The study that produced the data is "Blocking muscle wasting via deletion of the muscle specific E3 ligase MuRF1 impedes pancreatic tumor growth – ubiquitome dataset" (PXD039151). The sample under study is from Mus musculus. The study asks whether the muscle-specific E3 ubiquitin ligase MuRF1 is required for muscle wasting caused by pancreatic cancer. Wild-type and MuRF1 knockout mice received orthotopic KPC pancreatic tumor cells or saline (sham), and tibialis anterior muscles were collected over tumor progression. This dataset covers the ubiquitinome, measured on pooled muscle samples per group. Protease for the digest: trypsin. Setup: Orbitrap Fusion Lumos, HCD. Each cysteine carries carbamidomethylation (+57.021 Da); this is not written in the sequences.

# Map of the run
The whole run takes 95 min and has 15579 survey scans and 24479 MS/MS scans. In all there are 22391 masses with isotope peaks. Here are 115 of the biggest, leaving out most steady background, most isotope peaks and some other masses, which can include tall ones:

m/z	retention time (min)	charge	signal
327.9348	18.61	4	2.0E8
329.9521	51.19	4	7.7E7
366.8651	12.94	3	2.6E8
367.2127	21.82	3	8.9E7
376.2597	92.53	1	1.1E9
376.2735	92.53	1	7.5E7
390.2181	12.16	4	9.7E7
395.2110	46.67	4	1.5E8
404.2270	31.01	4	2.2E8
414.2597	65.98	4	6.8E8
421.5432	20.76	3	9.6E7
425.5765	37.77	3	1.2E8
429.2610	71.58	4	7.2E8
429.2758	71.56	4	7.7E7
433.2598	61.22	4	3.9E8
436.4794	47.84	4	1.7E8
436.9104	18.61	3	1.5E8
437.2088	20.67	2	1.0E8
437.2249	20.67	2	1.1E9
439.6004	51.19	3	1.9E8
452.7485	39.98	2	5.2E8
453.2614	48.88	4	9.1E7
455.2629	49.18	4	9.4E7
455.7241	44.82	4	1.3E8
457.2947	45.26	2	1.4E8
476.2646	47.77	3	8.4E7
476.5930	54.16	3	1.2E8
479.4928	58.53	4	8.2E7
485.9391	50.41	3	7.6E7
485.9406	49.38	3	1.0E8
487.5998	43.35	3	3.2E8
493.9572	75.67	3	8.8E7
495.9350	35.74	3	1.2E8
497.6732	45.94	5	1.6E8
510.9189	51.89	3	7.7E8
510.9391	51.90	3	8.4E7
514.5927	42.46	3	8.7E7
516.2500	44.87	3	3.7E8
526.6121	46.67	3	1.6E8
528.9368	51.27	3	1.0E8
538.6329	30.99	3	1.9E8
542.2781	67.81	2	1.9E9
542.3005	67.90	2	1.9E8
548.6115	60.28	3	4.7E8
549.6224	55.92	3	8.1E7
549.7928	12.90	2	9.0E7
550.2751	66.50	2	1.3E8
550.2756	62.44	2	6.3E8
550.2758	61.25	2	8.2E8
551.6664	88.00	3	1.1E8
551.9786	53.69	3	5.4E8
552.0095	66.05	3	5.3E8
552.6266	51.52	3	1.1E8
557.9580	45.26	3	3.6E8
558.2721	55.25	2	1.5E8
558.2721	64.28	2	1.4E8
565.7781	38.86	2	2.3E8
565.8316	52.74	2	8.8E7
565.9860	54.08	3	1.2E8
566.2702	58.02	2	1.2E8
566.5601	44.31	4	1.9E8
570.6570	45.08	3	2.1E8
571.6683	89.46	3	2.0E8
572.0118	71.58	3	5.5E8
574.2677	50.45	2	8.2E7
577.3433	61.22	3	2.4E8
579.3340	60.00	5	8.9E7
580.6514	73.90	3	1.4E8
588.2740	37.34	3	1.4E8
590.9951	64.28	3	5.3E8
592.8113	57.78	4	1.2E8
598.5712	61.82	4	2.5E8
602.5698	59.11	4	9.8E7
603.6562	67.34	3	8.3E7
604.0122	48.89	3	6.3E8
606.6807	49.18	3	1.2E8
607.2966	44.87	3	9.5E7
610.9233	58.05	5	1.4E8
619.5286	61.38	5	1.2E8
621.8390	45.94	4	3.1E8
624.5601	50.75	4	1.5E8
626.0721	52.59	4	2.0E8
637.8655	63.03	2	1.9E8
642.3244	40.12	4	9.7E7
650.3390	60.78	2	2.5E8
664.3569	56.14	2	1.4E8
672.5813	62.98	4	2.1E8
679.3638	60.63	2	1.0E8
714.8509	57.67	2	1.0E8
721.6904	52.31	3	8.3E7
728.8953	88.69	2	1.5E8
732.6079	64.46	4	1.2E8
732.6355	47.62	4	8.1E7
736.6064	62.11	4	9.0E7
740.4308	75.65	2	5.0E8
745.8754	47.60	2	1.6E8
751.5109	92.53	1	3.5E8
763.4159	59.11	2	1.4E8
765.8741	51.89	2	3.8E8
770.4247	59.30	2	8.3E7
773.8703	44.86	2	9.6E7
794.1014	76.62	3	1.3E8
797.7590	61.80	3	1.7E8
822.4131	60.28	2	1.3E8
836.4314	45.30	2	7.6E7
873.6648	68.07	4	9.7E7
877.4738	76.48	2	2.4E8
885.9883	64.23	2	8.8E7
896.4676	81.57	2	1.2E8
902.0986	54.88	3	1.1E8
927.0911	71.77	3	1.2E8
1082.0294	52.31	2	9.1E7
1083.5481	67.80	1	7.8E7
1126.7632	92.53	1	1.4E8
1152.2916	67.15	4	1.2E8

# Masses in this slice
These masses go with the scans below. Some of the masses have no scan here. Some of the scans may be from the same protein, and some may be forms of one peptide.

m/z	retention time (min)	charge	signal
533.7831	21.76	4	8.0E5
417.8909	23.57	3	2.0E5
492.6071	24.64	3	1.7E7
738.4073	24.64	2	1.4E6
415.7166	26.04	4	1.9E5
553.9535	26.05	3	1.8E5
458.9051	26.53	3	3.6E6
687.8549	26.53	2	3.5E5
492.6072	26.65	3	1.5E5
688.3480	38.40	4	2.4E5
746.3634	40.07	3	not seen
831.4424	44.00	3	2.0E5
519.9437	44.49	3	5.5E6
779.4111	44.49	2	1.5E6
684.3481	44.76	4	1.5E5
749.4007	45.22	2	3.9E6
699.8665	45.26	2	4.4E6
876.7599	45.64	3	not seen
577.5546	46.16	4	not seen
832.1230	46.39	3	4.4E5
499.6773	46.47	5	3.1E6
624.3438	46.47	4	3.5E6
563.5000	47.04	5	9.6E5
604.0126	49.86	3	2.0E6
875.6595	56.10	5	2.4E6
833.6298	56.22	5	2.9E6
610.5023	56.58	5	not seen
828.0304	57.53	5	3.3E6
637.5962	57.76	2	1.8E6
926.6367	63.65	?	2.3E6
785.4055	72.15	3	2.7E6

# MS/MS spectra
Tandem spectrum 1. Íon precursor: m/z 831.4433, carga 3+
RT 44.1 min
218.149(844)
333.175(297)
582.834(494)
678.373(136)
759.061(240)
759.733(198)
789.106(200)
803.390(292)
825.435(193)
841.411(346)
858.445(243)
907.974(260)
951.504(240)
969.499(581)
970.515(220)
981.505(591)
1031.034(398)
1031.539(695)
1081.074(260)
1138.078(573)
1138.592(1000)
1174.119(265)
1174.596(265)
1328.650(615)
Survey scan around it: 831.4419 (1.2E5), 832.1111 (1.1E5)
Fragment assignments:
  218.149 y2 +AK
  333.175 y3 +D
  678.373 y6 +FVV
  951.504 y9 +SSV
  582.834 y11++ +AK(+14.02)
  841.411 b7
  969.499 b8 +K
  1328.650 b11 +PFD
  858.445 b15++
  907.974 b16++ +V
  981.505 b17++ +F
  1031.034 b18++ +V
  1138.078 b20++ +VD
  825.435 precursor-H2O+++
  1031.539 b18++ 13C
Best candidate: ERIEAQNKPFDAK(+14.02)SSVFVVDAK, doubtful, 35%; else something else, leaning, 65%
Protein: Myosin-4 (Myh4, Q5SX39) (or a close relative), if the peptide is right

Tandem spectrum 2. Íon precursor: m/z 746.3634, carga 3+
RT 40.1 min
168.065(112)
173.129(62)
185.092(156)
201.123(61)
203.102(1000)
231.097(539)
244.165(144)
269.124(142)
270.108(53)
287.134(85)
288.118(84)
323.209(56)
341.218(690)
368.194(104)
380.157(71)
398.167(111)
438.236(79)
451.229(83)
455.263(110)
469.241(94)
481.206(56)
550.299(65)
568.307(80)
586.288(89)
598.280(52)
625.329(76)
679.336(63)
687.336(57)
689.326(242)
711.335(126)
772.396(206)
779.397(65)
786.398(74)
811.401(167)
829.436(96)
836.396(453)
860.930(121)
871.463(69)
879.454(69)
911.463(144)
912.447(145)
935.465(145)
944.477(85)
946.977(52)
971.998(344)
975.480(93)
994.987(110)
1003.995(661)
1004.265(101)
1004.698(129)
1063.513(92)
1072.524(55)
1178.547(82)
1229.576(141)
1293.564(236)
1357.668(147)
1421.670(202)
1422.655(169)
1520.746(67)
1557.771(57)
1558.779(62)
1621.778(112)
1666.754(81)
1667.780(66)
Fragment assignments:
  244.165 y2 +PK
  341.218 y3 +P
  455.263 y4 +N
  689.326 y6 +SM(+15.99)
  836.396 y7 +F
  935.465 y8 +V
  1063.513 y9 +Q
  1178.547 y10 +D
  1293.564 y11 +D
  1421.670 y12 +K
  711.335 y12++
  1520.746 y13 +V
  1621.778 y14 +T
  811.401 y14++
  860.930 y15++ +V
  911.463 y16++ +T
  946.977 y17++ +A
  975.480 y18++ +G
  1003.995 y19++ +G
  231.097 b2 +TE
  288.118 b3 +G
  323.209 y3-H2O
  438.236 y4-NH3
  625.329 y6-CH4SO
  772.396 y7-CH4SO
  871.463 y8-CH4SO
  1229.576 y11-CH4SO
  1357.668 y12-CH4SO
  679.336 y12-CH4SO++
  779.397 y14-CH4SO++
  879.454 y16-CH4SO++
  971.998 y19-CH4SO++
  994.987 y19-H2O++
  270.108 b3-H2O
  398.167 b5-H2O
  598.280 b7-H2O
  203.102 a2
  173.129 TV-CO internal
  201.123 TV internal
  287.134 GGAT internal
Best candidate: TEGGATVTVKDDQVFSM(+15.99)NPPK, confident, 99%
Protein: Myosin-4 (Myh4, Q5SX39)

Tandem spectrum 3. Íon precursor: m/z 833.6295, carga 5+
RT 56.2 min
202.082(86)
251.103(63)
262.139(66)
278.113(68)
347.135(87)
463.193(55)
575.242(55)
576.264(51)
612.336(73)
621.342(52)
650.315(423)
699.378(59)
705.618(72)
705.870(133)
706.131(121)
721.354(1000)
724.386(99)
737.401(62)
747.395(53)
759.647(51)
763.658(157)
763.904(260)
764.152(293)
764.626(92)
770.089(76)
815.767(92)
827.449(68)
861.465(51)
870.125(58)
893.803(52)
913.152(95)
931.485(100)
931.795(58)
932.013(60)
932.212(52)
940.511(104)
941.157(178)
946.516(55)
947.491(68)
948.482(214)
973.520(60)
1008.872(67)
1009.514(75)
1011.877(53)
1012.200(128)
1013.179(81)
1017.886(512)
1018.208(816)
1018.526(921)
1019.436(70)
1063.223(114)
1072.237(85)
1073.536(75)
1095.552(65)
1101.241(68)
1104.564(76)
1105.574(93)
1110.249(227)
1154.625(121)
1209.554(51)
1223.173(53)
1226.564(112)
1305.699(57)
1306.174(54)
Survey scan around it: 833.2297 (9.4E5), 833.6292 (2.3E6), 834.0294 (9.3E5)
Fragment assignments:
  262.139 y2 +DK
  650.315 y5 +GW(+31.99)L
  721.354 y6 +A
  948.482 y8 +NI
  1226.564 y10 +DY
  202.082 b2 +SN
  463.193 b4 +NF
  1305.699 b23++
  1018.526 b28+++
  576.264 y4-NH3
  1209.554 y10-NH3
  347.135 AGW(+31.99) internal
Best candidate: SNNFQKPKPTKGKAEAHFSLVHYAGTVDYNIAGW(+31.99)LDK, tentative, 40%; else something else, tentative, 60%
Protein: a variant or close relative of Myosin-4 (Myh4, Q5SX39), if the peptide is right

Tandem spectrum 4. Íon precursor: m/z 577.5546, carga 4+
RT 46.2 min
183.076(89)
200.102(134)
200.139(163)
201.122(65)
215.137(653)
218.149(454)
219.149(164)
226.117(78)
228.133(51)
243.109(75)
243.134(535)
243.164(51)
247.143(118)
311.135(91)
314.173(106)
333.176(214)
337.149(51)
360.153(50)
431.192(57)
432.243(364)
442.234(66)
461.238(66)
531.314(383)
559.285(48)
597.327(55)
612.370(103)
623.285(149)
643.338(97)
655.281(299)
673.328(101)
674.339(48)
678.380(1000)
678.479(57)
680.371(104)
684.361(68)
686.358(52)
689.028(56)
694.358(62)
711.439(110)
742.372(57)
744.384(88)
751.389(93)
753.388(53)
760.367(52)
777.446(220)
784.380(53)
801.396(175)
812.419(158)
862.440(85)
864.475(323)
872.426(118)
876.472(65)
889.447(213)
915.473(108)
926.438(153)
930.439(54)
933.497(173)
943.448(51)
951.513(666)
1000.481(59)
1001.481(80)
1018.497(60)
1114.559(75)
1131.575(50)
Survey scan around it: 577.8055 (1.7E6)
Fragment assignments:
  218.149 y2 +AK
  333.176 y3 +D
  432.243 y4 +V
  531.314 y5 +V
  678.380 y6 +F
  777.446 y7 +V
  864.475 y8 +S
  951.513 y9 +S
  597.327 y10++ +K(+114.04)
  812.419 y14++
  876.472 y15++ +K
  933.497 y16++ +N
  689.028 y18+++ +AQ
  243.134 b2 +IE
  314.173 b3 +A
  442.234 b4 +Q
  684.361 b6 +NK
  1114.559 b10
  200.139 y2-H2O
  201.122 y2-NH3
  215.137 a2
  200.102 AQ internal
  219.149 VF-CO internal
  243.109 QN internal
  247.143 VF internal
  360.153 PFD internal
  431.192 PFDA internal
  461.238 FVVD internal
  673.328 PFDAK(+114.04) internal
Best candidate: IEAQNKPFDAK(+114.04)SSVFVVDAK, confident, 99%
Protein: Myosin-4 (Myh4, Q5SX39) (or a close relative)

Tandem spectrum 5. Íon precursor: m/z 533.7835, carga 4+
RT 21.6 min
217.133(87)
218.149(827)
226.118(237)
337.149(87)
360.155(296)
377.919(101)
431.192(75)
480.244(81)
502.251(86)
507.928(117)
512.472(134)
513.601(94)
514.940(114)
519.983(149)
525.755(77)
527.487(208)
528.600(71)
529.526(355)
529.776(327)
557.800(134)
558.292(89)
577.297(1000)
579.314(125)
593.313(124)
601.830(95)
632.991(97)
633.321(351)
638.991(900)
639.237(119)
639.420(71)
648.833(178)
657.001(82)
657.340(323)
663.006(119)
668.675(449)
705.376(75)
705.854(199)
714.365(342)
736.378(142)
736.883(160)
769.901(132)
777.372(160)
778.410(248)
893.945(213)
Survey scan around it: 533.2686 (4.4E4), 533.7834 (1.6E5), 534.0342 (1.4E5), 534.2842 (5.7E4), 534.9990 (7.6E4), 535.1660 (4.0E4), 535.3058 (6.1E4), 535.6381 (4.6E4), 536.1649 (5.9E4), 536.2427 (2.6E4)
Fragment assignments:
  218.149 y2 +AK
  480.244 y4 +FD
  577.297 y5 +P
  557.800 b8++
  593.313 b9++ +A
  657.340 b10++ +Q
  714.365 b11++ +N
  778.410 b12++ +K
  638.991 b15+++ +PFD
  648.833 b10-NH3++
  705.854 b11-NH3++
  769.901 b12-NH3++
  529.526 precursor-NH3++++
  360.155 PFD internal
  431.192 PFDA internal
  529.776 precursor-NH3++++ 13C
Best candidate: K(+114.04)SEKERIEAQNKPFDAK, leaning, 80%; else KSEK(+114.04)ERIEAQNKPFDAK, doubtful, 10%
The fragments leave the site open.
Protein: Myosin-4 (Myh4, Q5SX39) (or a close relative)

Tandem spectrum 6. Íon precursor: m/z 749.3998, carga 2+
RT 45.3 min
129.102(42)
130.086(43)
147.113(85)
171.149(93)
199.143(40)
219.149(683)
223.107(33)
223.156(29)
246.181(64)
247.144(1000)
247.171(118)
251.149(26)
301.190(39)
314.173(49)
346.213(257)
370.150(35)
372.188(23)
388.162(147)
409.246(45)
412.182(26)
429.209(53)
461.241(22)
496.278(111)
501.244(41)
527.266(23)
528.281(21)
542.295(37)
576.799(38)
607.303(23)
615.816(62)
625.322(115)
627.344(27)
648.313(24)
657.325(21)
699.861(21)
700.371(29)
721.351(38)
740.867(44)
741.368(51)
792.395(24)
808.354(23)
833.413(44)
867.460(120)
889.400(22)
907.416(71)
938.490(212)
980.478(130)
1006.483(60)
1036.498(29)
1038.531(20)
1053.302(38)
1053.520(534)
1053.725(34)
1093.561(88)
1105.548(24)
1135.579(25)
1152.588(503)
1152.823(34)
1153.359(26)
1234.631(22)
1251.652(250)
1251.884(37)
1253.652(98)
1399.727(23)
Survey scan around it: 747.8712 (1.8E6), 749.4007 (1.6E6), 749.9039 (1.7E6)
Fragment assignments:
  147.113 y1 +K
  246.181 y2 +V
  409.246 y3 +Y
  496.278 y4 +S
  625.322 y5 +E
  867.460 y6 +K(+114.04)
  938.490 y7 +A
  1053.520 y8 +D
  527.266 y8++
  1152.588 y9 +V
  576.799 y9++
  1251.652 y10 +V
  699.861 y11++ +F
  247.144 b2 +VF
  346.213 b3 +V
  129.102 y1-H2O
  130.086 y1-NH3
  607.303 y5-H2O
  461.241 y7-NH3++
  1036.498 y8-NH3
  1135.579 y9-NH3
  542.295 b5-H2O
  219.149 a2
  171.149 VV-CO internal
  199.143 VV internal
  314.173 VVD internal
  372.188 K(+114.04)E internal
  429.209 DAK(+114.04) internal
  528.281 VDAK(+114.04) internal
Best candidate: VFVVDAK(+114.04)ESYVK, confident, 99%
Protein: Myosin-4 (Myh4, Q5SX39)

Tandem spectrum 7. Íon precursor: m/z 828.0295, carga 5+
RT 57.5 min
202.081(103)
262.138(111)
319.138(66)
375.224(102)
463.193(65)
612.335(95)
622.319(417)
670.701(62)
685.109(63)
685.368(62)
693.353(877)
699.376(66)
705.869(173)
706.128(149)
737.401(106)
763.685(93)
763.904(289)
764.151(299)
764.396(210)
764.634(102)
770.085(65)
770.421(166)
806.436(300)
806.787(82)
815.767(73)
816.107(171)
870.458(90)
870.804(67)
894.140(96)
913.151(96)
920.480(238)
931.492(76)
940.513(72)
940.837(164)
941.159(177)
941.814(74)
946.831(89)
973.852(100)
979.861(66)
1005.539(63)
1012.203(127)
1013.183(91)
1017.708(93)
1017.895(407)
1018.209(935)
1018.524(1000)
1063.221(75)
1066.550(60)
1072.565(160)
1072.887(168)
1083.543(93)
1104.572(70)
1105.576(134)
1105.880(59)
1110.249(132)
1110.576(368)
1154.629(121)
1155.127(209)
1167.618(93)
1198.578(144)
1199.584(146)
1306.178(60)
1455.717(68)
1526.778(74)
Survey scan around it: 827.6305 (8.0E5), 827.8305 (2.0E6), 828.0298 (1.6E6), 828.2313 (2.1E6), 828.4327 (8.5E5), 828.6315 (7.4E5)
Fragment assignments:
  262.138 y2 +DK
  375.224 y3 +L
  622.319 y5 +GW(+3.99)
  693.353 y6 +A
  806.436 y7 +I
  920.480 y8 +N
  1083.543 y9 +Y
  1198.578 y10 +D
  1455.717 y13 +GTV
  1526.778 y14 +A
  202.081 b2 +SN
  463.193 b4 +NF
  870.804 b23+++
  1018.524 b28+++
  1072.887 b29+++ +Y
  319.138 AGW(+3.99) internal
  1199.584 y10 13C
Best candidate: SNNFQKPKPTKGKAEAHFSLVHYAGTVDYNIAGW(+3.99)LDK, tentative, 40%; else something else, tentative, 60%
Protein: a variant or close relative of Myosin-4 (Myh4, Q5SX39), if the peptide is right

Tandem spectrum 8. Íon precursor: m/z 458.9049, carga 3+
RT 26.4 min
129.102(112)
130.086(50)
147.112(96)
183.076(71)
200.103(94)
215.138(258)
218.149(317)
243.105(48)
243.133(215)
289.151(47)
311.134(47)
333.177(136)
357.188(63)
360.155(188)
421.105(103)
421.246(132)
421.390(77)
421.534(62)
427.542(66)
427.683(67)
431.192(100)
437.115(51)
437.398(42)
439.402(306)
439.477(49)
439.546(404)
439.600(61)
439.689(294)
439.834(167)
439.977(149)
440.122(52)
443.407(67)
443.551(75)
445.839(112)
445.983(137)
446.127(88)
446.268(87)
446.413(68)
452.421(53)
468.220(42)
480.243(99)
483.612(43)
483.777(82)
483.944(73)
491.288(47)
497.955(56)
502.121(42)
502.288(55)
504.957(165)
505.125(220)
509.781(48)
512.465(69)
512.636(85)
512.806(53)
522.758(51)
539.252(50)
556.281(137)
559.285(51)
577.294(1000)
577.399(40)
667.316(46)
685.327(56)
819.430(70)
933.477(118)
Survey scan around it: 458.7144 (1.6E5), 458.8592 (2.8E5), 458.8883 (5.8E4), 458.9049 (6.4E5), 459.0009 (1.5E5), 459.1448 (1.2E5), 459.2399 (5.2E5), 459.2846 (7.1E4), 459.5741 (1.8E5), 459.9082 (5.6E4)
Relative to scan 4, this peptide measures about 932.50 Da lighter. Shared peaks include that scan's b2, y2 and y3.
Fragment assignments:
  147.112 y1 +K
  218.149 y2 +A
  333.177 y3 +D
  480.243 y4 +F
  577.294 y5 +P
  289.151 y5++
  819.430 y6 +K(+114.04)
  933.477 y7 +N
  243.133 b2 +IE
  129.102 y1-H2O
  130.086 y1-NH3
  559.285 y5-H2O
  522.758 y8-NH3++
  215.138 a2
  360.155 PFD internal
  431.192 PFDA internal
  556.281 AQNK(+114.04) internal
Best candidate: IEAQNK(+114.04)PFDAK, confident, 99%
Protein: Myosin-4 (Myh4, Q5SX39) (or a close relative)

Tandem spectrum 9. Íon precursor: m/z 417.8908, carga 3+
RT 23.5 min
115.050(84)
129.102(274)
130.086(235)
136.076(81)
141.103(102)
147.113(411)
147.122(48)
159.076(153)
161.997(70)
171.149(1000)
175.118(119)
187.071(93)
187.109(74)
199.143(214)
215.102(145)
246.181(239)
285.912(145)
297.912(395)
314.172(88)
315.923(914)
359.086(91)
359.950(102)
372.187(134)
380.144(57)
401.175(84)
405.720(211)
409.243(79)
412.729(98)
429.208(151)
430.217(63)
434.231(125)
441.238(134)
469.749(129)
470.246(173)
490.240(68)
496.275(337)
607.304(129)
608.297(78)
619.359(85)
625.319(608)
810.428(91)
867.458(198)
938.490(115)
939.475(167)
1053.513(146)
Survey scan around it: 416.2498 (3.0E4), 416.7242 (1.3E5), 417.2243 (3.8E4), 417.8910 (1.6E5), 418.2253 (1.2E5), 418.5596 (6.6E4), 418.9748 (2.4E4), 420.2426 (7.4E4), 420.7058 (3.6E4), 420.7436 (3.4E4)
Compared with scan 6, the neutral mass is about 246.13 Da lighter. The peaks in common include scan 6's y1, y2, y3, y4, y5, y6, y7 and y8.
Fragment assignments:
  147.113 y1 +K
  246.181 y2 +V
  409.243 y3 +Y
  496.275 y4 +S
  625.319 y5 +E
  867.458 y6 +K(+114.04)
  434.231 y6++
  938.490 y7 +A
  469.749 y7++
  1053.513 y8 +D
  199.143 b2 +VV
  314.172 b3 +D
  129.102 y1-H2O
  130.086 y1-NH3
  607.304 y5-H2O
  608.297 y5-NH3
  171.149 a2
  159.076 DA-CO internal
  187.071 DA internal
  187.109 VD-CO internal
  215.102 VD internal
  372.187 K(+114.04)E internal
  380.144 ESY internal
  429.208 DAK(+114.04) internal
  136.076 Imm-Y
Best candidate: VVDAK(+114.04)ESYVK, confident, 99%
Protein: Myosin-4 (Myh4, Q5SX39)

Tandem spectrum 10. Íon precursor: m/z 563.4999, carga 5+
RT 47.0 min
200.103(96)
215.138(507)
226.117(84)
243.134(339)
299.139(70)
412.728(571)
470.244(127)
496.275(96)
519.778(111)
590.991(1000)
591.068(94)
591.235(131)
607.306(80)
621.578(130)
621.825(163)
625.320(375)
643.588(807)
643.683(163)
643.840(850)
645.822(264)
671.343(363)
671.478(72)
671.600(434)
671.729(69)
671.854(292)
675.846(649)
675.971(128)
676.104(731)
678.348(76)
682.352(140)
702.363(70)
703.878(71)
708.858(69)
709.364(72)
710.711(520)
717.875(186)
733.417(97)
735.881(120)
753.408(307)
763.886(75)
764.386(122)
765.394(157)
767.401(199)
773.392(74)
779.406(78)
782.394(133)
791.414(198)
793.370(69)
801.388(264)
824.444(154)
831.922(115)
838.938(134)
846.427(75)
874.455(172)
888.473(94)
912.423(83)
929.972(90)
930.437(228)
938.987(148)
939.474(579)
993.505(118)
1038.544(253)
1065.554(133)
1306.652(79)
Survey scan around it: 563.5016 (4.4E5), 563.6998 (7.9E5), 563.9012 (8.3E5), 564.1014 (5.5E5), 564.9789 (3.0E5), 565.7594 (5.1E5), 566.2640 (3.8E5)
Fragment assignments:
  496.275 y4
  625.320 y5 +E
  753.408 y6 +K
  824.444 y7 +A
  412.728 y7++
  939.474 y8 +D
  470.244 y8++
  1038.544 y9 +V
  519.778 y9++
  779.406 y14++
  590.991 y16+++ +AK(+14.02)
  678.348 y18+++ +FD
  1065.554 y19++ +P
  710.711 y19+++
  791.414 y21+++ +NK
  243.134 b2 +IE
  765.394 b14++
  838.938 b15++ +F
  888.473 b16++ +V
  773.392 b21+++
  607.306 y5-H2O
  764.386 b7-NH3
  215.138 a2
  200.103 AQ internal
Best candidate: IEAQNKPFDAK(+14.02)SSVFVVDAKESYVK, tentative, 45%; else IEAQNKPFD(+14.02)AKSSVFVVDAKESYVK, doubtful, 30%; else IEAQNK(+14.02)PFDAKSSVFVVDAKESYVK, doubtful, 5%; else something else, doubtful, 20%
The fragments leave the site open.
Protein: Myosin-4 (Myh4, Q5SX39), if the peptide is right

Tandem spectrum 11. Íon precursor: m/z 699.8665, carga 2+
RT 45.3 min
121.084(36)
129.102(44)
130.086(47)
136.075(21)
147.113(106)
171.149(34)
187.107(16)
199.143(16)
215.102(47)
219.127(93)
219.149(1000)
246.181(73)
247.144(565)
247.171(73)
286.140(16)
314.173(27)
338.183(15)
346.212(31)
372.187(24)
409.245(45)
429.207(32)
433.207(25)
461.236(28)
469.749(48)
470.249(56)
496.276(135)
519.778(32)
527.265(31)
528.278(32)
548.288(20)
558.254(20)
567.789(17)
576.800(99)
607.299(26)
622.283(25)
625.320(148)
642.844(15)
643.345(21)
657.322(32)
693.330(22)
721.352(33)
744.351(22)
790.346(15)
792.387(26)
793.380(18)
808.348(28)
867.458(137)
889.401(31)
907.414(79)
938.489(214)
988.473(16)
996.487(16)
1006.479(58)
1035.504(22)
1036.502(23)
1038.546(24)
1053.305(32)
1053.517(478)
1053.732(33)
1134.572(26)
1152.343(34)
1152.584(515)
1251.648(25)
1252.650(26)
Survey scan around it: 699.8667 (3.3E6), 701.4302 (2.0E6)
Against scan 6, the neutral mass is about 99.07 Da lighter. The two peak together, so the shorter may have broken off the longer in the ion source. Recurring here: scan 6's y5, y6, y7, y8, y8++, y9, y9++ and y10. Moved by the same mass: scan 6's b3 to 247.144 (b2 here).
Fragment assignments:
  147.113 y1 +K
  246.181 y2 +V
  409.245 y3 +Y
  496.276 y4 +S
  625.320 y5 +E
  867.458 y6 +K(+114.04)
  938.489 y7 +A
  469.749 y7++
  1053.517 y8 +D
  527.265 y8++
  1152.584 y9 +V
  576.800 y9++
  1251.648 y10 +V
  247.144 b2 +FV
  346.212 b3 +V
  461.236 b4 +D
  129.102 y1-H2O
  130.086 y1-NH3
  607.299 y5-H2O
  1035.504 y8-H2O
  1036.502 y8-NH3
  1134.572 y9-H2O
  567.789 y9-H2O++
  219.149 a2
  171.149 VV-CO internal
  187.107 VD-CO internal
  199.143 VV internal
  215.102 VD internal
  286.140 VDA internal
  314.173 VVD internal
  372.187 K(+114.04)E internal
  429.207 DAK(+114.04) internal
  528.278 VDAK(+114.04) internal
  558.254 DAK(+114.04)E internal
  622.283 K(+114.04)ESY internal
  136.075 Imm-Y
  470.249 y7++ 13C
  1252.650 y10 13C
Best candidate: FVVDAK(+114.04)ESYVK, confident, 99%
Protein: Myosin-4 (Myh4, Q5SX39)

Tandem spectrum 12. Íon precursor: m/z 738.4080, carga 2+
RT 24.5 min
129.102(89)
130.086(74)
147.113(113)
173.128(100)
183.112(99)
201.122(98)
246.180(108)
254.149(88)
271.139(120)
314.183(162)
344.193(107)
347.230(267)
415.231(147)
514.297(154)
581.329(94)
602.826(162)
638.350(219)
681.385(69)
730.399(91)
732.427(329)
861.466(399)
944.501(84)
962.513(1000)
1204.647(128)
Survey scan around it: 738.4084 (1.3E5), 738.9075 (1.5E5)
Fragment assignments:
  147.113 y1 +K
  246.180 y2 +V
  347.230 y3 +T
  732.427 y8
  861.466 y9 +E
  962.513 y10 +T
  1204.647 y11 +K(+114.04)
  602.826 y11++
  638.350 y12++ +A
  201.122 b2 +VT
  514.297 b4 +AK(+114.04)
  129.102 y1-H2O
  130.086 y1-NH3
  944.501 y10-H2O
  183.112 b2-H2O
  254.149 b3-H2O
  173.128 a2
  314.183 AK(+114.04) internal
  344.193 K(+114.04)T internal
  415.231 TAK(+114.04) internal
Best candidate: VTAK(+114.04)TEGGATVTVK, confident, 99%
Protein: Myosin-4 (Myh4, Q5SX39)

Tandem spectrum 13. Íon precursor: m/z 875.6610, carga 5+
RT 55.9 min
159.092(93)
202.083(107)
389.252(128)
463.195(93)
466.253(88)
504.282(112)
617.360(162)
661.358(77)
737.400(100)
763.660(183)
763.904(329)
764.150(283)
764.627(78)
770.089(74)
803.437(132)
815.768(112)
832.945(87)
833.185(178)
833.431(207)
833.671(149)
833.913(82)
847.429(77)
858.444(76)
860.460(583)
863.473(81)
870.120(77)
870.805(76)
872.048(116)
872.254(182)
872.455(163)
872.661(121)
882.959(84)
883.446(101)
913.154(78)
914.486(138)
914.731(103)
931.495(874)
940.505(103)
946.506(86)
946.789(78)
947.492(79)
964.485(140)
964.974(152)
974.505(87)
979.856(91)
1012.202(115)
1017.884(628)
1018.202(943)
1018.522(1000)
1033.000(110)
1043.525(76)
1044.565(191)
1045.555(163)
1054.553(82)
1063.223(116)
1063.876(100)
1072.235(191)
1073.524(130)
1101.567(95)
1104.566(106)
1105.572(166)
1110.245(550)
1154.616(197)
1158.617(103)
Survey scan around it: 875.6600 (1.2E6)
Fragment assignments:
  389.252 y3 +KNK
  504.282 y4 +D
  617.360 y5 +L
  803.437 y6 +W
  860.460 y7 +G
  931.495 y8 +A
  466.253 y8++
  1044.565 y9 +I
  1158.617 y10 +N
  661.358 y11++ +Y
  847.429 y15++
  882.959 y16++ +A
  964.485 y17++ +Y
  1033.000 y18++ +H
  883.446 y23+++
  202.083 b2 +SN
  463.195 b4 +NF
  870.805 b23+++
  1018.522 b28+++
  914.486 y8-NH3
  1073.524 y19-H2O++
  872.048 precursor-H2O^5
  872.254 precursor-NH3^5
  159.092 Imm-W
  872.455 precursor-NH3^5 13C
  872.661 precursor-NH3^5 13C2
Best candidate: SNNFQKPKPTKGKAEAHFSLVHYAGTVDYNIAGWLDKNK, fairly confident, 90%
Protein: a variant or close relative of Myosin-4 (Myh4, Q5SX39)

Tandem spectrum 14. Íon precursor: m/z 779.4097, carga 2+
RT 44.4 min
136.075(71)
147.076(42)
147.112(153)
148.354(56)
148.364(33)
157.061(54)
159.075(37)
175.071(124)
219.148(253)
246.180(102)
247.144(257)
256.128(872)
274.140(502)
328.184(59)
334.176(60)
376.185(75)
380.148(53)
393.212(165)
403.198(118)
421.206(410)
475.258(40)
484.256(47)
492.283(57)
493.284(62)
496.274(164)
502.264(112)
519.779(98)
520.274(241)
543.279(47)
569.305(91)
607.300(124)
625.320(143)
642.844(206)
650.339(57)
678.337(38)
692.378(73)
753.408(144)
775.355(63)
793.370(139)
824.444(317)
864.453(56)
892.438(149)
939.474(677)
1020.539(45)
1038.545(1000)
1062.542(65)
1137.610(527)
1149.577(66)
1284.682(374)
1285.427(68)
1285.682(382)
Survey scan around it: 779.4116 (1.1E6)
Compared with scan 6, this peptide measures about 60.02 Da heavier. The peaks in common include that scan's y1, y2, y4 and y5.
Fragment assignments:
  147.112 y1 +K
  246.180 y2 +V
  496.274 y4 +SY
  625.320 y5 +E
  753.408 y6 +K
  824.444 y7 +A
  939.474 y8 +D
  1038.545 y9 +V
  519.779 y9++
  1137.610 y10 +V
  569.305 y10++
  1284.682 y11 +F
  642.844 y11++
  692.378 y12++ +V
  175.071 b2 +SS
  274.140 b3 +V
  421.206 b4 +F
  520.274 b5 +V
  1062.542 b10
  1149.577 b11 +S
  607.300 y5-H2O
  1020.539 y9-H2O
  157.061 b2-H2O
  256.128 b3-H2O
  403.198 b4-H2O
  502.264 b5-H2O
  147.076 a2
  393.212 a4
  492.283 a5
  219.148 VF-CO internal
  247.144 VF internal
  334.176 SVF internal
  136.075 Imm-Y
  1285.682 y11 13C
Best candidate: SSVFVVDAKESYVK, confident, 99%
Protein: Myosin-4 (Myh4, Q5SX39)

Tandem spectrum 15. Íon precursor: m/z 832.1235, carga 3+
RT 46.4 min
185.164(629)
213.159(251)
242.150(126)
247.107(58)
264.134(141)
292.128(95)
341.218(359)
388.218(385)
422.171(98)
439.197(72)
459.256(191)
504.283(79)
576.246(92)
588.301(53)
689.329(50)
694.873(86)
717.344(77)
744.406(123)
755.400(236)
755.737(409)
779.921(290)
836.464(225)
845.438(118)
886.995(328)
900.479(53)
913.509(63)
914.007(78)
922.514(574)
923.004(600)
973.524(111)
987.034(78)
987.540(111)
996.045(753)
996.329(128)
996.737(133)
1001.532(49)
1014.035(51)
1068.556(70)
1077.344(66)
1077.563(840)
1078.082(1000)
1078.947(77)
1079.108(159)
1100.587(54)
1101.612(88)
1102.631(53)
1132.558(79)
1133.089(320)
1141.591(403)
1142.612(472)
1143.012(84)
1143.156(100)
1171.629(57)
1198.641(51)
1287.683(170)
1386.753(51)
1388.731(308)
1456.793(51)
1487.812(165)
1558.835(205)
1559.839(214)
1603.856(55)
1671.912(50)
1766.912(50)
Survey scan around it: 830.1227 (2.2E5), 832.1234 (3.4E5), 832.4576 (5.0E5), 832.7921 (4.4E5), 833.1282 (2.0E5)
Fragment assignments:
  388.218 y4
  459.256 y5 +A
  588.301 y6 +E
  717.344 y7 +E
  845.438 y8 +K
  973.524 y9 +K
  1101.612 y10 +K
  1287.683 y12 +GE
  1388.731 y13 +T
  694.873 y13++
  1487.812 y14 +V
  744.406 y14++
  1558.835 y15 +A
  779.921 y15++
  1671.912 y16 +I
  836.464 y16++
  886.995 y17++ +T
  922.514 y18++ +A
  996.045 y19++ +F
  1077.563 y20++ +Y
  1141.591 y21++ +Q
  213.159 b2 +VI
  341.218 b3 +Q
  504.283 b4 +Y
  913.509 y18-H2O++
  914.007 y18-NH3++
  987.034 y19-H2O++
  987.540 y19-NH3++
  1068.556 y20-H2O++
  1133.089 y21-NH3++
  185.164 a2
  242.150 IQ internal
  264.134 QY-CO internal
  292.128 QY internal
  439.197 QYF internal
  1559.839 y15 13C
Best candidate: VIQYFATIAVTGEKKKEEAPSGK, confident, 99%
Protein: a variant or close relative of Myosin-4 (Myh4, Q5SX39)

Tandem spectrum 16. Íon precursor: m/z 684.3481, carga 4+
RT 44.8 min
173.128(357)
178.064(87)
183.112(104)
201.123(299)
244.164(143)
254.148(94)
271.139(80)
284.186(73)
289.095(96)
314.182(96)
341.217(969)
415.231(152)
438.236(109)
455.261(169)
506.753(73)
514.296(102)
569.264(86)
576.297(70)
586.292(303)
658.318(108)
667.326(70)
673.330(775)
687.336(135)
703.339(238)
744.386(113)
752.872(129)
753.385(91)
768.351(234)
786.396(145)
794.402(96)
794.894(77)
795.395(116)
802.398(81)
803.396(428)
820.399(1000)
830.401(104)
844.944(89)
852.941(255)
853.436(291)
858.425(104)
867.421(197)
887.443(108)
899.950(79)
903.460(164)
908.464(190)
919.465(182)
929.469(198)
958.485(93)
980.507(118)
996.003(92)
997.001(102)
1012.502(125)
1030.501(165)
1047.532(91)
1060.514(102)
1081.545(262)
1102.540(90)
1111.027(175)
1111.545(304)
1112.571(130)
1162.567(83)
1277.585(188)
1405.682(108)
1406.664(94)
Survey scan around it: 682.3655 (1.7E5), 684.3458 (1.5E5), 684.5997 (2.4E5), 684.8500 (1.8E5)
Compared with scan 12, this peptide measures about 1258.56 Da heavier. The peaks in common include scan 12's b2 and b4. Shifted by that mass: that scan's y1 to 1405.682 (y12 here).
Fragment assignments:
  244.164 y2 +PK
  341.217 y3 +P
  455.261 y4 +N
  586.292 y5 +M
  673.330 y6 +S
  820.399 y7 +F
  919.465 y8 +V
  1047.532 y9 +Q
  1162.567 y10 +D
  1277.585 y11 +D
  1405.682 y12 +K
  703.339 y12++
  752.872 y13++ +V
  803.396 y14++ +T
  852.941 y15++ +V
  903.460 y16++ +T
  996.003 y19++ +GGA
  1060.514 y20++ +E
  1111.027 y21++ +T
  201.123 b2 +VT
  514.296 b4 +AK(+114.04)
  744.386 b6 +TE
  858.425 b8 +GG
  929.469 b9 +A
  1030.501 b10 +T
  908.464 b17++
  438.236 y4-NH3
  569.264 y5-NH3
  802.398 y7-H2O
  794.402 y14-H2O++
  794.894 y14-NH3++
  958.485 y18-H2O++
  1102.540 y21-NH3++
  183.112 b2-H2O
  254.148 b3-H2O
  1012.502 b10-H2O
  506.753 b10-H2O++
  1112.571 b11-NH3
  899.950 b17-NH3++
  173.128 a2
  314.182 AK(+114.04) internal
  415.231 TAK(+114.04) internal
  795.395 y14-NH3++ 13C
  853.436 y15++ 13C
Best candidate: VTAK(+114.04)TEGGATVTVKDDQVFSMNPPK, confident, 99%
Protein: Myosin-4 (Myh4, Q5SX39)

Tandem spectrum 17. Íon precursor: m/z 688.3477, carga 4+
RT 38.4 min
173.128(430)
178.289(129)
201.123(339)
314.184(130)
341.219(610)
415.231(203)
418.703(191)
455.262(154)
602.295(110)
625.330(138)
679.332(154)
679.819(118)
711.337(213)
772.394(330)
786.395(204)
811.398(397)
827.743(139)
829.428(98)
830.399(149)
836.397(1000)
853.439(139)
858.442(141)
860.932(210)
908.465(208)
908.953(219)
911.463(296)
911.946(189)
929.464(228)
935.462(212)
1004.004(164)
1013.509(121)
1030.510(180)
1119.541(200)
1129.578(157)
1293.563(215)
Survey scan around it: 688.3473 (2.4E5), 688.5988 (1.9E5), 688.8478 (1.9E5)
Compared with scan 16, the neutral mass is about 16.00 Da heavier. Recurring here: scan 16's b2, b8, b9, b10, b17++, y3 and y4. Shifted by that mass, divided by the ion's charge: scan 16's y5 to 602.295, y7 to 836.397, y8 to 935.462, y11 to 1293.563, y12++ to 711.337.
Fragment assignments:
  341.219 y3 +PPK
  455.262 y4 +N
  602.295 y5 +M(+15.99)
  836.397 y7 +FS
  418.703 y7++
  935.462 y8 +V
  1293.563 y11 +DDQ
  711.337 y12++ +K
  811.398 y14++ +TV
  860.932 y15++ +V
  911.463 y16++ +T
  1004.004 y19++ +GGA
  201.123 b2 +VT
  858.442 b8
  929.464 b9 +A
  1030.510 b10 +T
  1129.578 b11 +V
  908.465 b17++
  625.330 y6-CH4SO
  772.394 y7-CH4SO
  1013.509 b10-NH3
  173.128 a2
  314.184 AK(+114.04) internal
  415.231 TAK(+114.04) internal
Best candidate: VTAK(+114.04)TEGGATVTVKDDQVFSM(+15.99)NPPK, confident, 99%
Protein: Myosin-4 (Myh4, Q5SX39)

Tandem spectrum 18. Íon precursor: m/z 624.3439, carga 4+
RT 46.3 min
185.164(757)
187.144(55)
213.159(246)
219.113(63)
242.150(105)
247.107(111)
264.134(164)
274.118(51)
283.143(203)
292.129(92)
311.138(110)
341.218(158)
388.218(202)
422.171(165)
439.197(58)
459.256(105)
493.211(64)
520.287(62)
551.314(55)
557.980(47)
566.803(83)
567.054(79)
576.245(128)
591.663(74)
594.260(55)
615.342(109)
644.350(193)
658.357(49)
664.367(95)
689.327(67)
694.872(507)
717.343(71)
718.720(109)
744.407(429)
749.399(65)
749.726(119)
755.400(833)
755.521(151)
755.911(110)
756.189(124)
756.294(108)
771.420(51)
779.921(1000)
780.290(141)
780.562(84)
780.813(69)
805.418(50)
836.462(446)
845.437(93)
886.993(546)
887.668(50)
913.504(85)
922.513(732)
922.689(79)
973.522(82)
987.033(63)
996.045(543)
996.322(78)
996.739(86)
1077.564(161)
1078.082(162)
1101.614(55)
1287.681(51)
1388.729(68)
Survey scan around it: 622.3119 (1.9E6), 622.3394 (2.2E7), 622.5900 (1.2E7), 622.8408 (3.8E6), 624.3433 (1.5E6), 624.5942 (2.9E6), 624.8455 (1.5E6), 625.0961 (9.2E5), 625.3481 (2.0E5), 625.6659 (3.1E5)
Same neutral mass as scan 15, in a different charge state and at about the same time. The peaks in common include that scan's y13++, y14++, y15++, y16++, y17++, y18++, y19++ and y20++.
Fragment assignments:
  388.218 y4
  459.256 y5 +A
  717.343 y7 +EE
  845.437 y8 +K
  973.522 y9 +K
  1101.614 y10 +K
  551.314 y10++
  1287.681 y12 +GE
  644.350 y12++
  1388.729 y13 +T
  694.872 y13++
  744.407 y14++ +V
  779.921 y15++ +A
  520.287 y15+++
  836.462 y16++ +I
  557.980 y16+++
  886.993 y17++ +T
  591.663 y17+++
  922.513 y18++ +A
  615.342 y18+++
  996.045 y19++ +F
  664.367 y19+++
  1077.564 y20++ +Y
  718.720 y20+++
  213.159 b2 +VI
  341.218 b3 +Q
  771.420 y15-NH3++
  913.504 y18-H2O++
  987.033 y19-H2O++
  805.418 b7-H2O
  185.164 a2
  219.113 FA internal
  242.150 IQ internal
  264.134 QY-CO internal
  283.143 YF-CO internal
  292.129 QY internal
  311.138 YF internal
  439.197 QYF internal
Best candidate: VIQYFATIAVTGEKKKEEAPSGK, confident, 99%
Protein: a variant or close relative of Myosin-4 (Myh4, Q5SX39)

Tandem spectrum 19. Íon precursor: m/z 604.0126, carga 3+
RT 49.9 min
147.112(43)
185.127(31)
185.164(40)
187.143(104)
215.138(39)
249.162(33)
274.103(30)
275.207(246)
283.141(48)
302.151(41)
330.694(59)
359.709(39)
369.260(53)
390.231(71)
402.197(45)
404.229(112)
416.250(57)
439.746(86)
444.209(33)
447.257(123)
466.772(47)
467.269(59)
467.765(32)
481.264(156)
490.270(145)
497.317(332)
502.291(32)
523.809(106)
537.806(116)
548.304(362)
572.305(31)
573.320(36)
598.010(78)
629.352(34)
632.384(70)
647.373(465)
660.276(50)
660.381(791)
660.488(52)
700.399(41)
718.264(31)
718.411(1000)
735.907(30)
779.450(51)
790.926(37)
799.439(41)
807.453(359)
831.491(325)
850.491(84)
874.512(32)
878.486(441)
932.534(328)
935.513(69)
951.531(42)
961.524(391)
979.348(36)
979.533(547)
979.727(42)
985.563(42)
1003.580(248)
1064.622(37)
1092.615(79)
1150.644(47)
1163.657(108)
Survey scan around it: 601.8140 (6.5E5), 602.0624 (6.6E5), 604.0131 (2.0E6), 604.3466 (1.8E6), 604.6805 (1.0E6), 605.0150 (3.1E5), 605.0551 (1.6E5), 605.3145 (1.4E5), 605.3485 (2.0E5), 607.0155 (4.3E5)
Fragment assignments:
  147.112 y1 +K
  275.207 y2 +K
  390.231 y3 +D
  447.257 y4 +G
  548.304 y5 +T
  647.373 y6 +V
  718.411 y7 +A
  359.709 y7++
  831.491 y8 +I
  416.250 y8++
  932.534 y9 +T
  466.772 y9++
  1003.580 y10 +A
  502.291 y10++
  1150.644 y11 +F
  369.260 b3 +RVI
  497.317 b4 +Q
  249.162 b4++
  660.381 b5 +Y
  330.694 b5++
  807.453 b6 +F
  404.229 b6++
  878.486 b7 +A
  439.746 b7++
  979.533 b8 +T
  490.270 b8++
  1092.615 b9 +I
  1163.657 b10 +A
  629.352 y6-H2O
  700.399 y7-H2O
  985.563 y10-H2O
  961.524 b8-H2O
  481.264 b8-H2O++
  537.806 b9-H2O++
  573.320 b10-H2O++
  632.384 a5
  779.450 a6
  850.491 a7
  1064.622 a9
  598.010 precursor-H2O+++
  185.127 IA internal
  187.143 TI-CO internal
  215.138 TI internal
  274.103 TGD internal
  402.197 TGDK internal
Best candidate: RVIQYFATIAVTGDKK, confident, 99%
Protein: Myosin-4 (Myh4, Q5SX39) (or a close relative)

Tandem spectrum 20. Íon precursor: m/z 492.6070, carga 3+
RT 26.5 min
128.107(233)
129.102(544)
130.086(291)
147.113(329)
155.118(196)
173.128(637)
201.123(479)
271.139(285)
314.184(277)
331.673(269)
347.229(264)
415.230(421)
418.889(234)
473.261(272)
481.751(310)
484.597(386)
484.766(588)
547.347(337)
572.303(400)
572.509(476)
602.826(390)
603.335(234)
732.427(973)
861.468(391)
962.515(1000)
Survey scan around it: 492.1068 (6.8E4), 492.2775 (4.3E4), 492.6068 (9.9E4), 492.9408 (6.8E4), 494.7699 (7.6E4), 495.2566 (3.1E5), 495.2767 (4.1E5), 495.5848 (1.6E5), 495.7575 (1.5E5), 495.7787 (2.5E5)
Same neutral mass as scan 12, in a different charge state, but 2 min later. Shared peaks include scan 12's b2, y1, y3, y8, y9, y10 and y11++.
Fragment assignments:
  147.113 y1 +K
  347.229 y3 +TV
  547.347 y5 +TV
  732.427 y8 +GGA
  861.468 y9 +E
  962.515 y10 +T
  602.826 y11++ +K(+114.04)
  201.123 b2 +VT
  129.102 y1-H2O
  130.086 y1-NH3
  173.128 a2
  314.184 AK(+114.04) internal
  415.230 TAK(+114.04) internal
Best candidate: VTAK(+114.04)TEGGATVTVK, confident, 99%
Protein: Myosin-4 (Myh4, Q5SX39)

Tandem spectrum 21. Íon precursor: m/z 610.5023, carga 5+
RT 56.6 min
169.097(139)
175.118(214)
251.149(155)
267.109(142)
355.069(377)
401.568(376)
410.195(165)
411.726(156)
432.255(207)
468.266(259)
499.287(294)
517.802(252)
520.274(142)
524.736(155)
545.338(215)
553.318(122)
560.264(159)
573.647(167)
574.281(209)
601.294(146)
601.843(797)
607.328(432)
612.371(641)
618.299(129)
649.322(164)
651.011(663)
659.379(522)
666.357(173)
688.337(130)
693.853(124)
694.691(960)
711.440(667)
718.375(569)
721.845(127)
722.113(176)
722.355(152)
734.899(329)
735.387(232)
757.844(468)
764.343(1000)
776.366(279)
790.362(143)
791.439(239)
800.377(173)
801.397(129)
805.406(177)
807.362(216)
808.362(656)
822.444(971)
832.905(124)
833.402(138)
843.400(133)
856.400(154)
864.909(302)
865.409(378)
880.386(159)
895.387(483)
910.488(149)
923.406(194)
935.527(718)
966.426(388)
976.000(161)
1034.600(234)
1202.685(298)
Fragment assignments:
  175.118 y1 +R
  432.255 y3 +KE
  545.338 y4 +L
  659.379 y5 +N
  822.444 y6 +Y
  411.726 y6++
  935.527 y7 +L
  468.266 y7++
  1034.600 y8 +V
  517.802 y8++
  553.318 y9++ +A
  1202.685 y10 +P
  601.843 y10++
  401.568 y10+++
  666.357 y11++ +E
  734.899 y12++ +H
  791.439 y13++ +L
  573.647 y14+++ +H
  910.488 y15++ +T
  607.328 y15+++
  976.000 y16++ +M
  651.011 y16+++
  694.691 y17+++ +M
  718.375 y18+++ +A
  843.400 y21+++ +EDM
  520.274 b4
  649.322 b5 +E
  764.343 b6 +D
  895.387 b7 +M
  966.426 b8 +A
  790.362 b13++
  923.406 b15++ +HE
  805.406 y6-NH3
  169.097 PA internal
  251.149 HL internal
  267.109 HE internal
Best candidate: YDKIEDMAMMTHLHEPAVLYNLKER as its M+1 isotope, confident, 99%
Protein: Myosin-4 (Myh4, Q5SX39) (or a close relative)

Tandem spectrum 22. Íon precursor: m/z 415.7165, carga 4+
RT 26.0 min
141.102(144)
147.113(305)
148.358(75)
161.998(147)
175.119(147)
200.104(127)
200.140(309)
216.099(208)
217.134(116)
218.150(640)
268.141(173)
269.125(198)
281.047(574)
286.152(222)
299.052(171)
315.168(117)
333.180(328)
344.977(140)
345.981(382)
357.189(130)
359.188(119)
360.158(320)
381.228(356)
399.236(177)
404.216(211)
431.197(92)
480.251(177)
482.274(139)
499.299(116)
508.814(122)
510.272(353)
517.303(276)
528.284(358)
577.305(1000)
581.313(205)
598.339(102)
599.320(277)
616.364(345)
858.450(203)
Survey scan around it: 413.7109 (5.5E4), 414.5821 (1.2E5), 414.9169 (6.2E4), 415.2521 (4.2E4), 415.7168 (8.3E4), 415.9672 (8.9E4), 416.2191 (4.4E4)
Compared with scan 8, the neutral mass is about 285.14 Da heavier. Shared peaks include scan 8's y1, y2, y3, y4 and y5. Moved by the same mass: that scan's b2 to 528.284 (b4 here).
Fragment assignments:
  147.113 y1 +K
  218.150 y2 +A
  333.180 y3 +D
  480.251 y4 +F
  577.305 y5 +P
  286.152 b2 +ER
  399.236 b3 +I
  528.284 b4 +E
  599.320 b5 +A
  200.140 y2-H2O
  315.168 y3-H2O
  268.141 b2-H2O
  269.125 b2-NH3
  381.228 b3-H2O
  510.272 b4-H2O
  581.313 b5-H2O
  200.104 AQ internal
  357.189 NK(+114.04) internal
  360.158 PFD internal
  431.197 PFDA internal
Best candidate: ERIEAQNK(+114.04)PFDAK, confident, 99%
Protein: Myosin-4 (Myh4, Q5SX39) (or a close relative)

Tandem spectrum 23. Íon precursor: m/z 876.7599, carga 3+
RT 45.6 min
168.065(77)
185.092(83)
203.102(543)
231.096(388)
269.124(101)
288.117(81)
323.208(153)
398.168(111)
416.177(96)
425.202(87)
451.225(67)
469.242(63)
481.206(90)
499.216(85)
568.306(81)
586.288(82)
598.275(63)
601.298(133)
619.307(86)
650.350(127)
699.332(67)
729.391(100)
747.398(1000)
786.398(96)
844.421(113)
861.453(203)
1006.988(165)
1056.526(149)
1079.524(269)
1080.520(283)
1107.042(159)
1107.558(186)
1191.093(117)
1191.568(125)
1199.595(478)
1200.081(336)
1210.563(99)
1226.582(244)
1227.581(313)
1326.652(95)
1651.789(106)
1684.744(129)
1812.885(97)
Relative to scan 2, the neutral mass is about 391.19 Da heavier. Recurring here: scan 2's b2 and b3. Moved by the same mass, divided by the ion's charge: scan 2's y11 to 1684.744 (y14 here), y14++ to 1006.988 (y17++ here), y15++ to 1056.526 (y18++ here), y16++ to 1107.042 (y19++ here), y19++ to 1199.595 (y22++ here).
Fragment assignments:
  425.202 y3 +YDK
  650.350 y5 +PK
  747.398 y6 +P
  861.453 y7 +N
  1079.524 y9 +SM
  1226.582 y10 +F
  1684.744 y14
  1006.988 y17++ +TVK
  1056.526 y18++ +V
  1107.042 y19++ +T
  1199.595 y22++ +GGA
  231.096 b2 +TE
  288.117 b3 +G
  416.177 b5 +GA
  729.391 y6-H2O
  844.421 y7-NH3
  1191.093 y22-NH3++
  398.168 b5-H2O
  499.216 b6-H2O
  598.275 b7-H2O
  699.332 b8-H2O
  203.102 a2
  323.208 PPK internal
  601.298 PPKYD internal
  1080.520 y9 13C
  1227.581 y10 13C
Best candidate: TEGGATVTVKDDQ(+0.98)VFSMNPPKYDK, leaning, 80%; else something else, doubtful, 20%
Protein: Myosin-4 (Myh4, Q5SX39), if the peptide is right

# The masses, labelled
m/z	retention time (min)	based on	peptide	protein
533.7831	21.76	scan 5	K(+114.04)SEKERIEAQNKPFDAK (site uncertain)	Myh4 (or a close relative)
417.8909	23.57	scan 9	VVDAK(+114.04)ESYVK	Myh4
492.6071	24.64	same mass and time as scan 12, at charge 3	VTAK(+114.04)TEGGATVTVK	Myh4
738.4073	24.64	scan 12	VTAK(+114.04)TEGGATVTVK	Myh4
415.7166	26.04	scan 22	ERIEAQNK(+114.04)PFDAK	Myh4 (or a close relative)
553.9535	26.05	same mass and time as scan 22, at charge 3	ERIEAQNK(+114.04)PFDAK	Myh4 (or a close relative)
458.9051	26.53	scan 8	IEAQNK(+114.04)PFDAK	Myh4 (or a close relative)
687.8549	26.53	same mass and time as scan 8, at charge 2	IEAQNK(+114.04)PFDAK	Myh4 (or a close relative)
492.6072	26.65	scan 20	VTAK(+114.04)TEGGATVTVK	Myh4
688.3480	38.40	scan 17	VTAK(+114.04)TEGGATVTVKDDQVFSM(+15.99)NPPK	Myh4
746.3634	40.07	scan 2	TEGGATVTVKDDQVFSM(+15.99)NPPK	Myh4
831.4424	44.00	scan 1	ERIEAQNKPFDAK(+14.02)SSVFVVDAK (only a guess)	Myh4 (or a close relative), if the peptide is right
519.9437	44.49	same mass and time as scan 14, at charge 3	SSVFVVDAKESYVK	Myh4
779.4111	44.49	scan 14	SSVFVVDAKESYVK	Myh4
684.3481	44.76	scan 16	VTAK(+114.04)TEGGATVTVKDDQVFSMNPPK	Myh4
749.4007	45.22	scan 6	VFVVDAK(+114.04)ESYVK	Myh4
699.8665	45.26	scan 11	FVVDAK(+114.04)ESYVK	Myh4
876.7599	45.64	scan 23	TEGGATVTVKDDQ(+0.98)VFSMNPPKYDK (uncertain)	Myh4, if the peptide is right
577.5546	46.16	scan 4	IEAQNKPFDAK(+114.04)SSVFVVDAK	Myh4 (or a close relative)
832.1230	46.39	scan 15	VIQYFATIAVTGEKKKEEAPSGK	a variant or close relative of Myh4
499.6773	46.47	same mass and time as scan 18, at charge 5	VIQYFATIAVTGEKKKEEAPSGK	a variant or close relative of Myh4
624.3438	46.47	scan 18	VIQYFATIAVTGEKKKEEAPSGK	a variant or close relative of Myh4
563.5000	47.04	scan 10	IEAQNKPFDAK(+14.02)SSVFVVDAKESYVK (only a guess)	Myh4, if the peptide is right
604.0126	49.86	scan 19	RVIQYFATIAVTGDKK	Myh4 (or a close relative)
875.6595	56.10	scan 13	SNNFQKPKPTKGKAEAHFSLVHYAGTVDYNIAGWLDKNK	a variant or close relative of Myh4
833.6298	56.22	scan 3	SNNFQKPKPTKGKAEAHFSLVHYAGTVDYNIAGW(+31.99)LDK (only a guess)	a variant or close relative of Myh4, if the peptide is right
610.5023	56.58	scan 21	YDKIEDMAMMTHLHEPAVLYNLKER as its M+1 isotope	Myh4 (or a close relative)
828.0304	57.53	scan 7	SNNFQKPKPTKGKAEAHFSLVHYAGTVDYNIAGW(+3.99)LDK (only a guess)	a variant or close relative of Myh4, if the peptide is right
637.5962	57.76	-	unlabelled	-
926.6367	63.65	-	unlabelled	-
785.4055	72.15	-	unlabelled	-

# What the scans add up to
- Scans 2, 4, 5, 6, 8, 9, 11, 12, 13, 14, 15, 16, 17, 18, 19, 20, 21 and 22: 15 peptides of Myosin-4 (Myh4, Q5SX39) or of its close relatives. Scans 1, 3, 7, 10 and 23 may belong here too.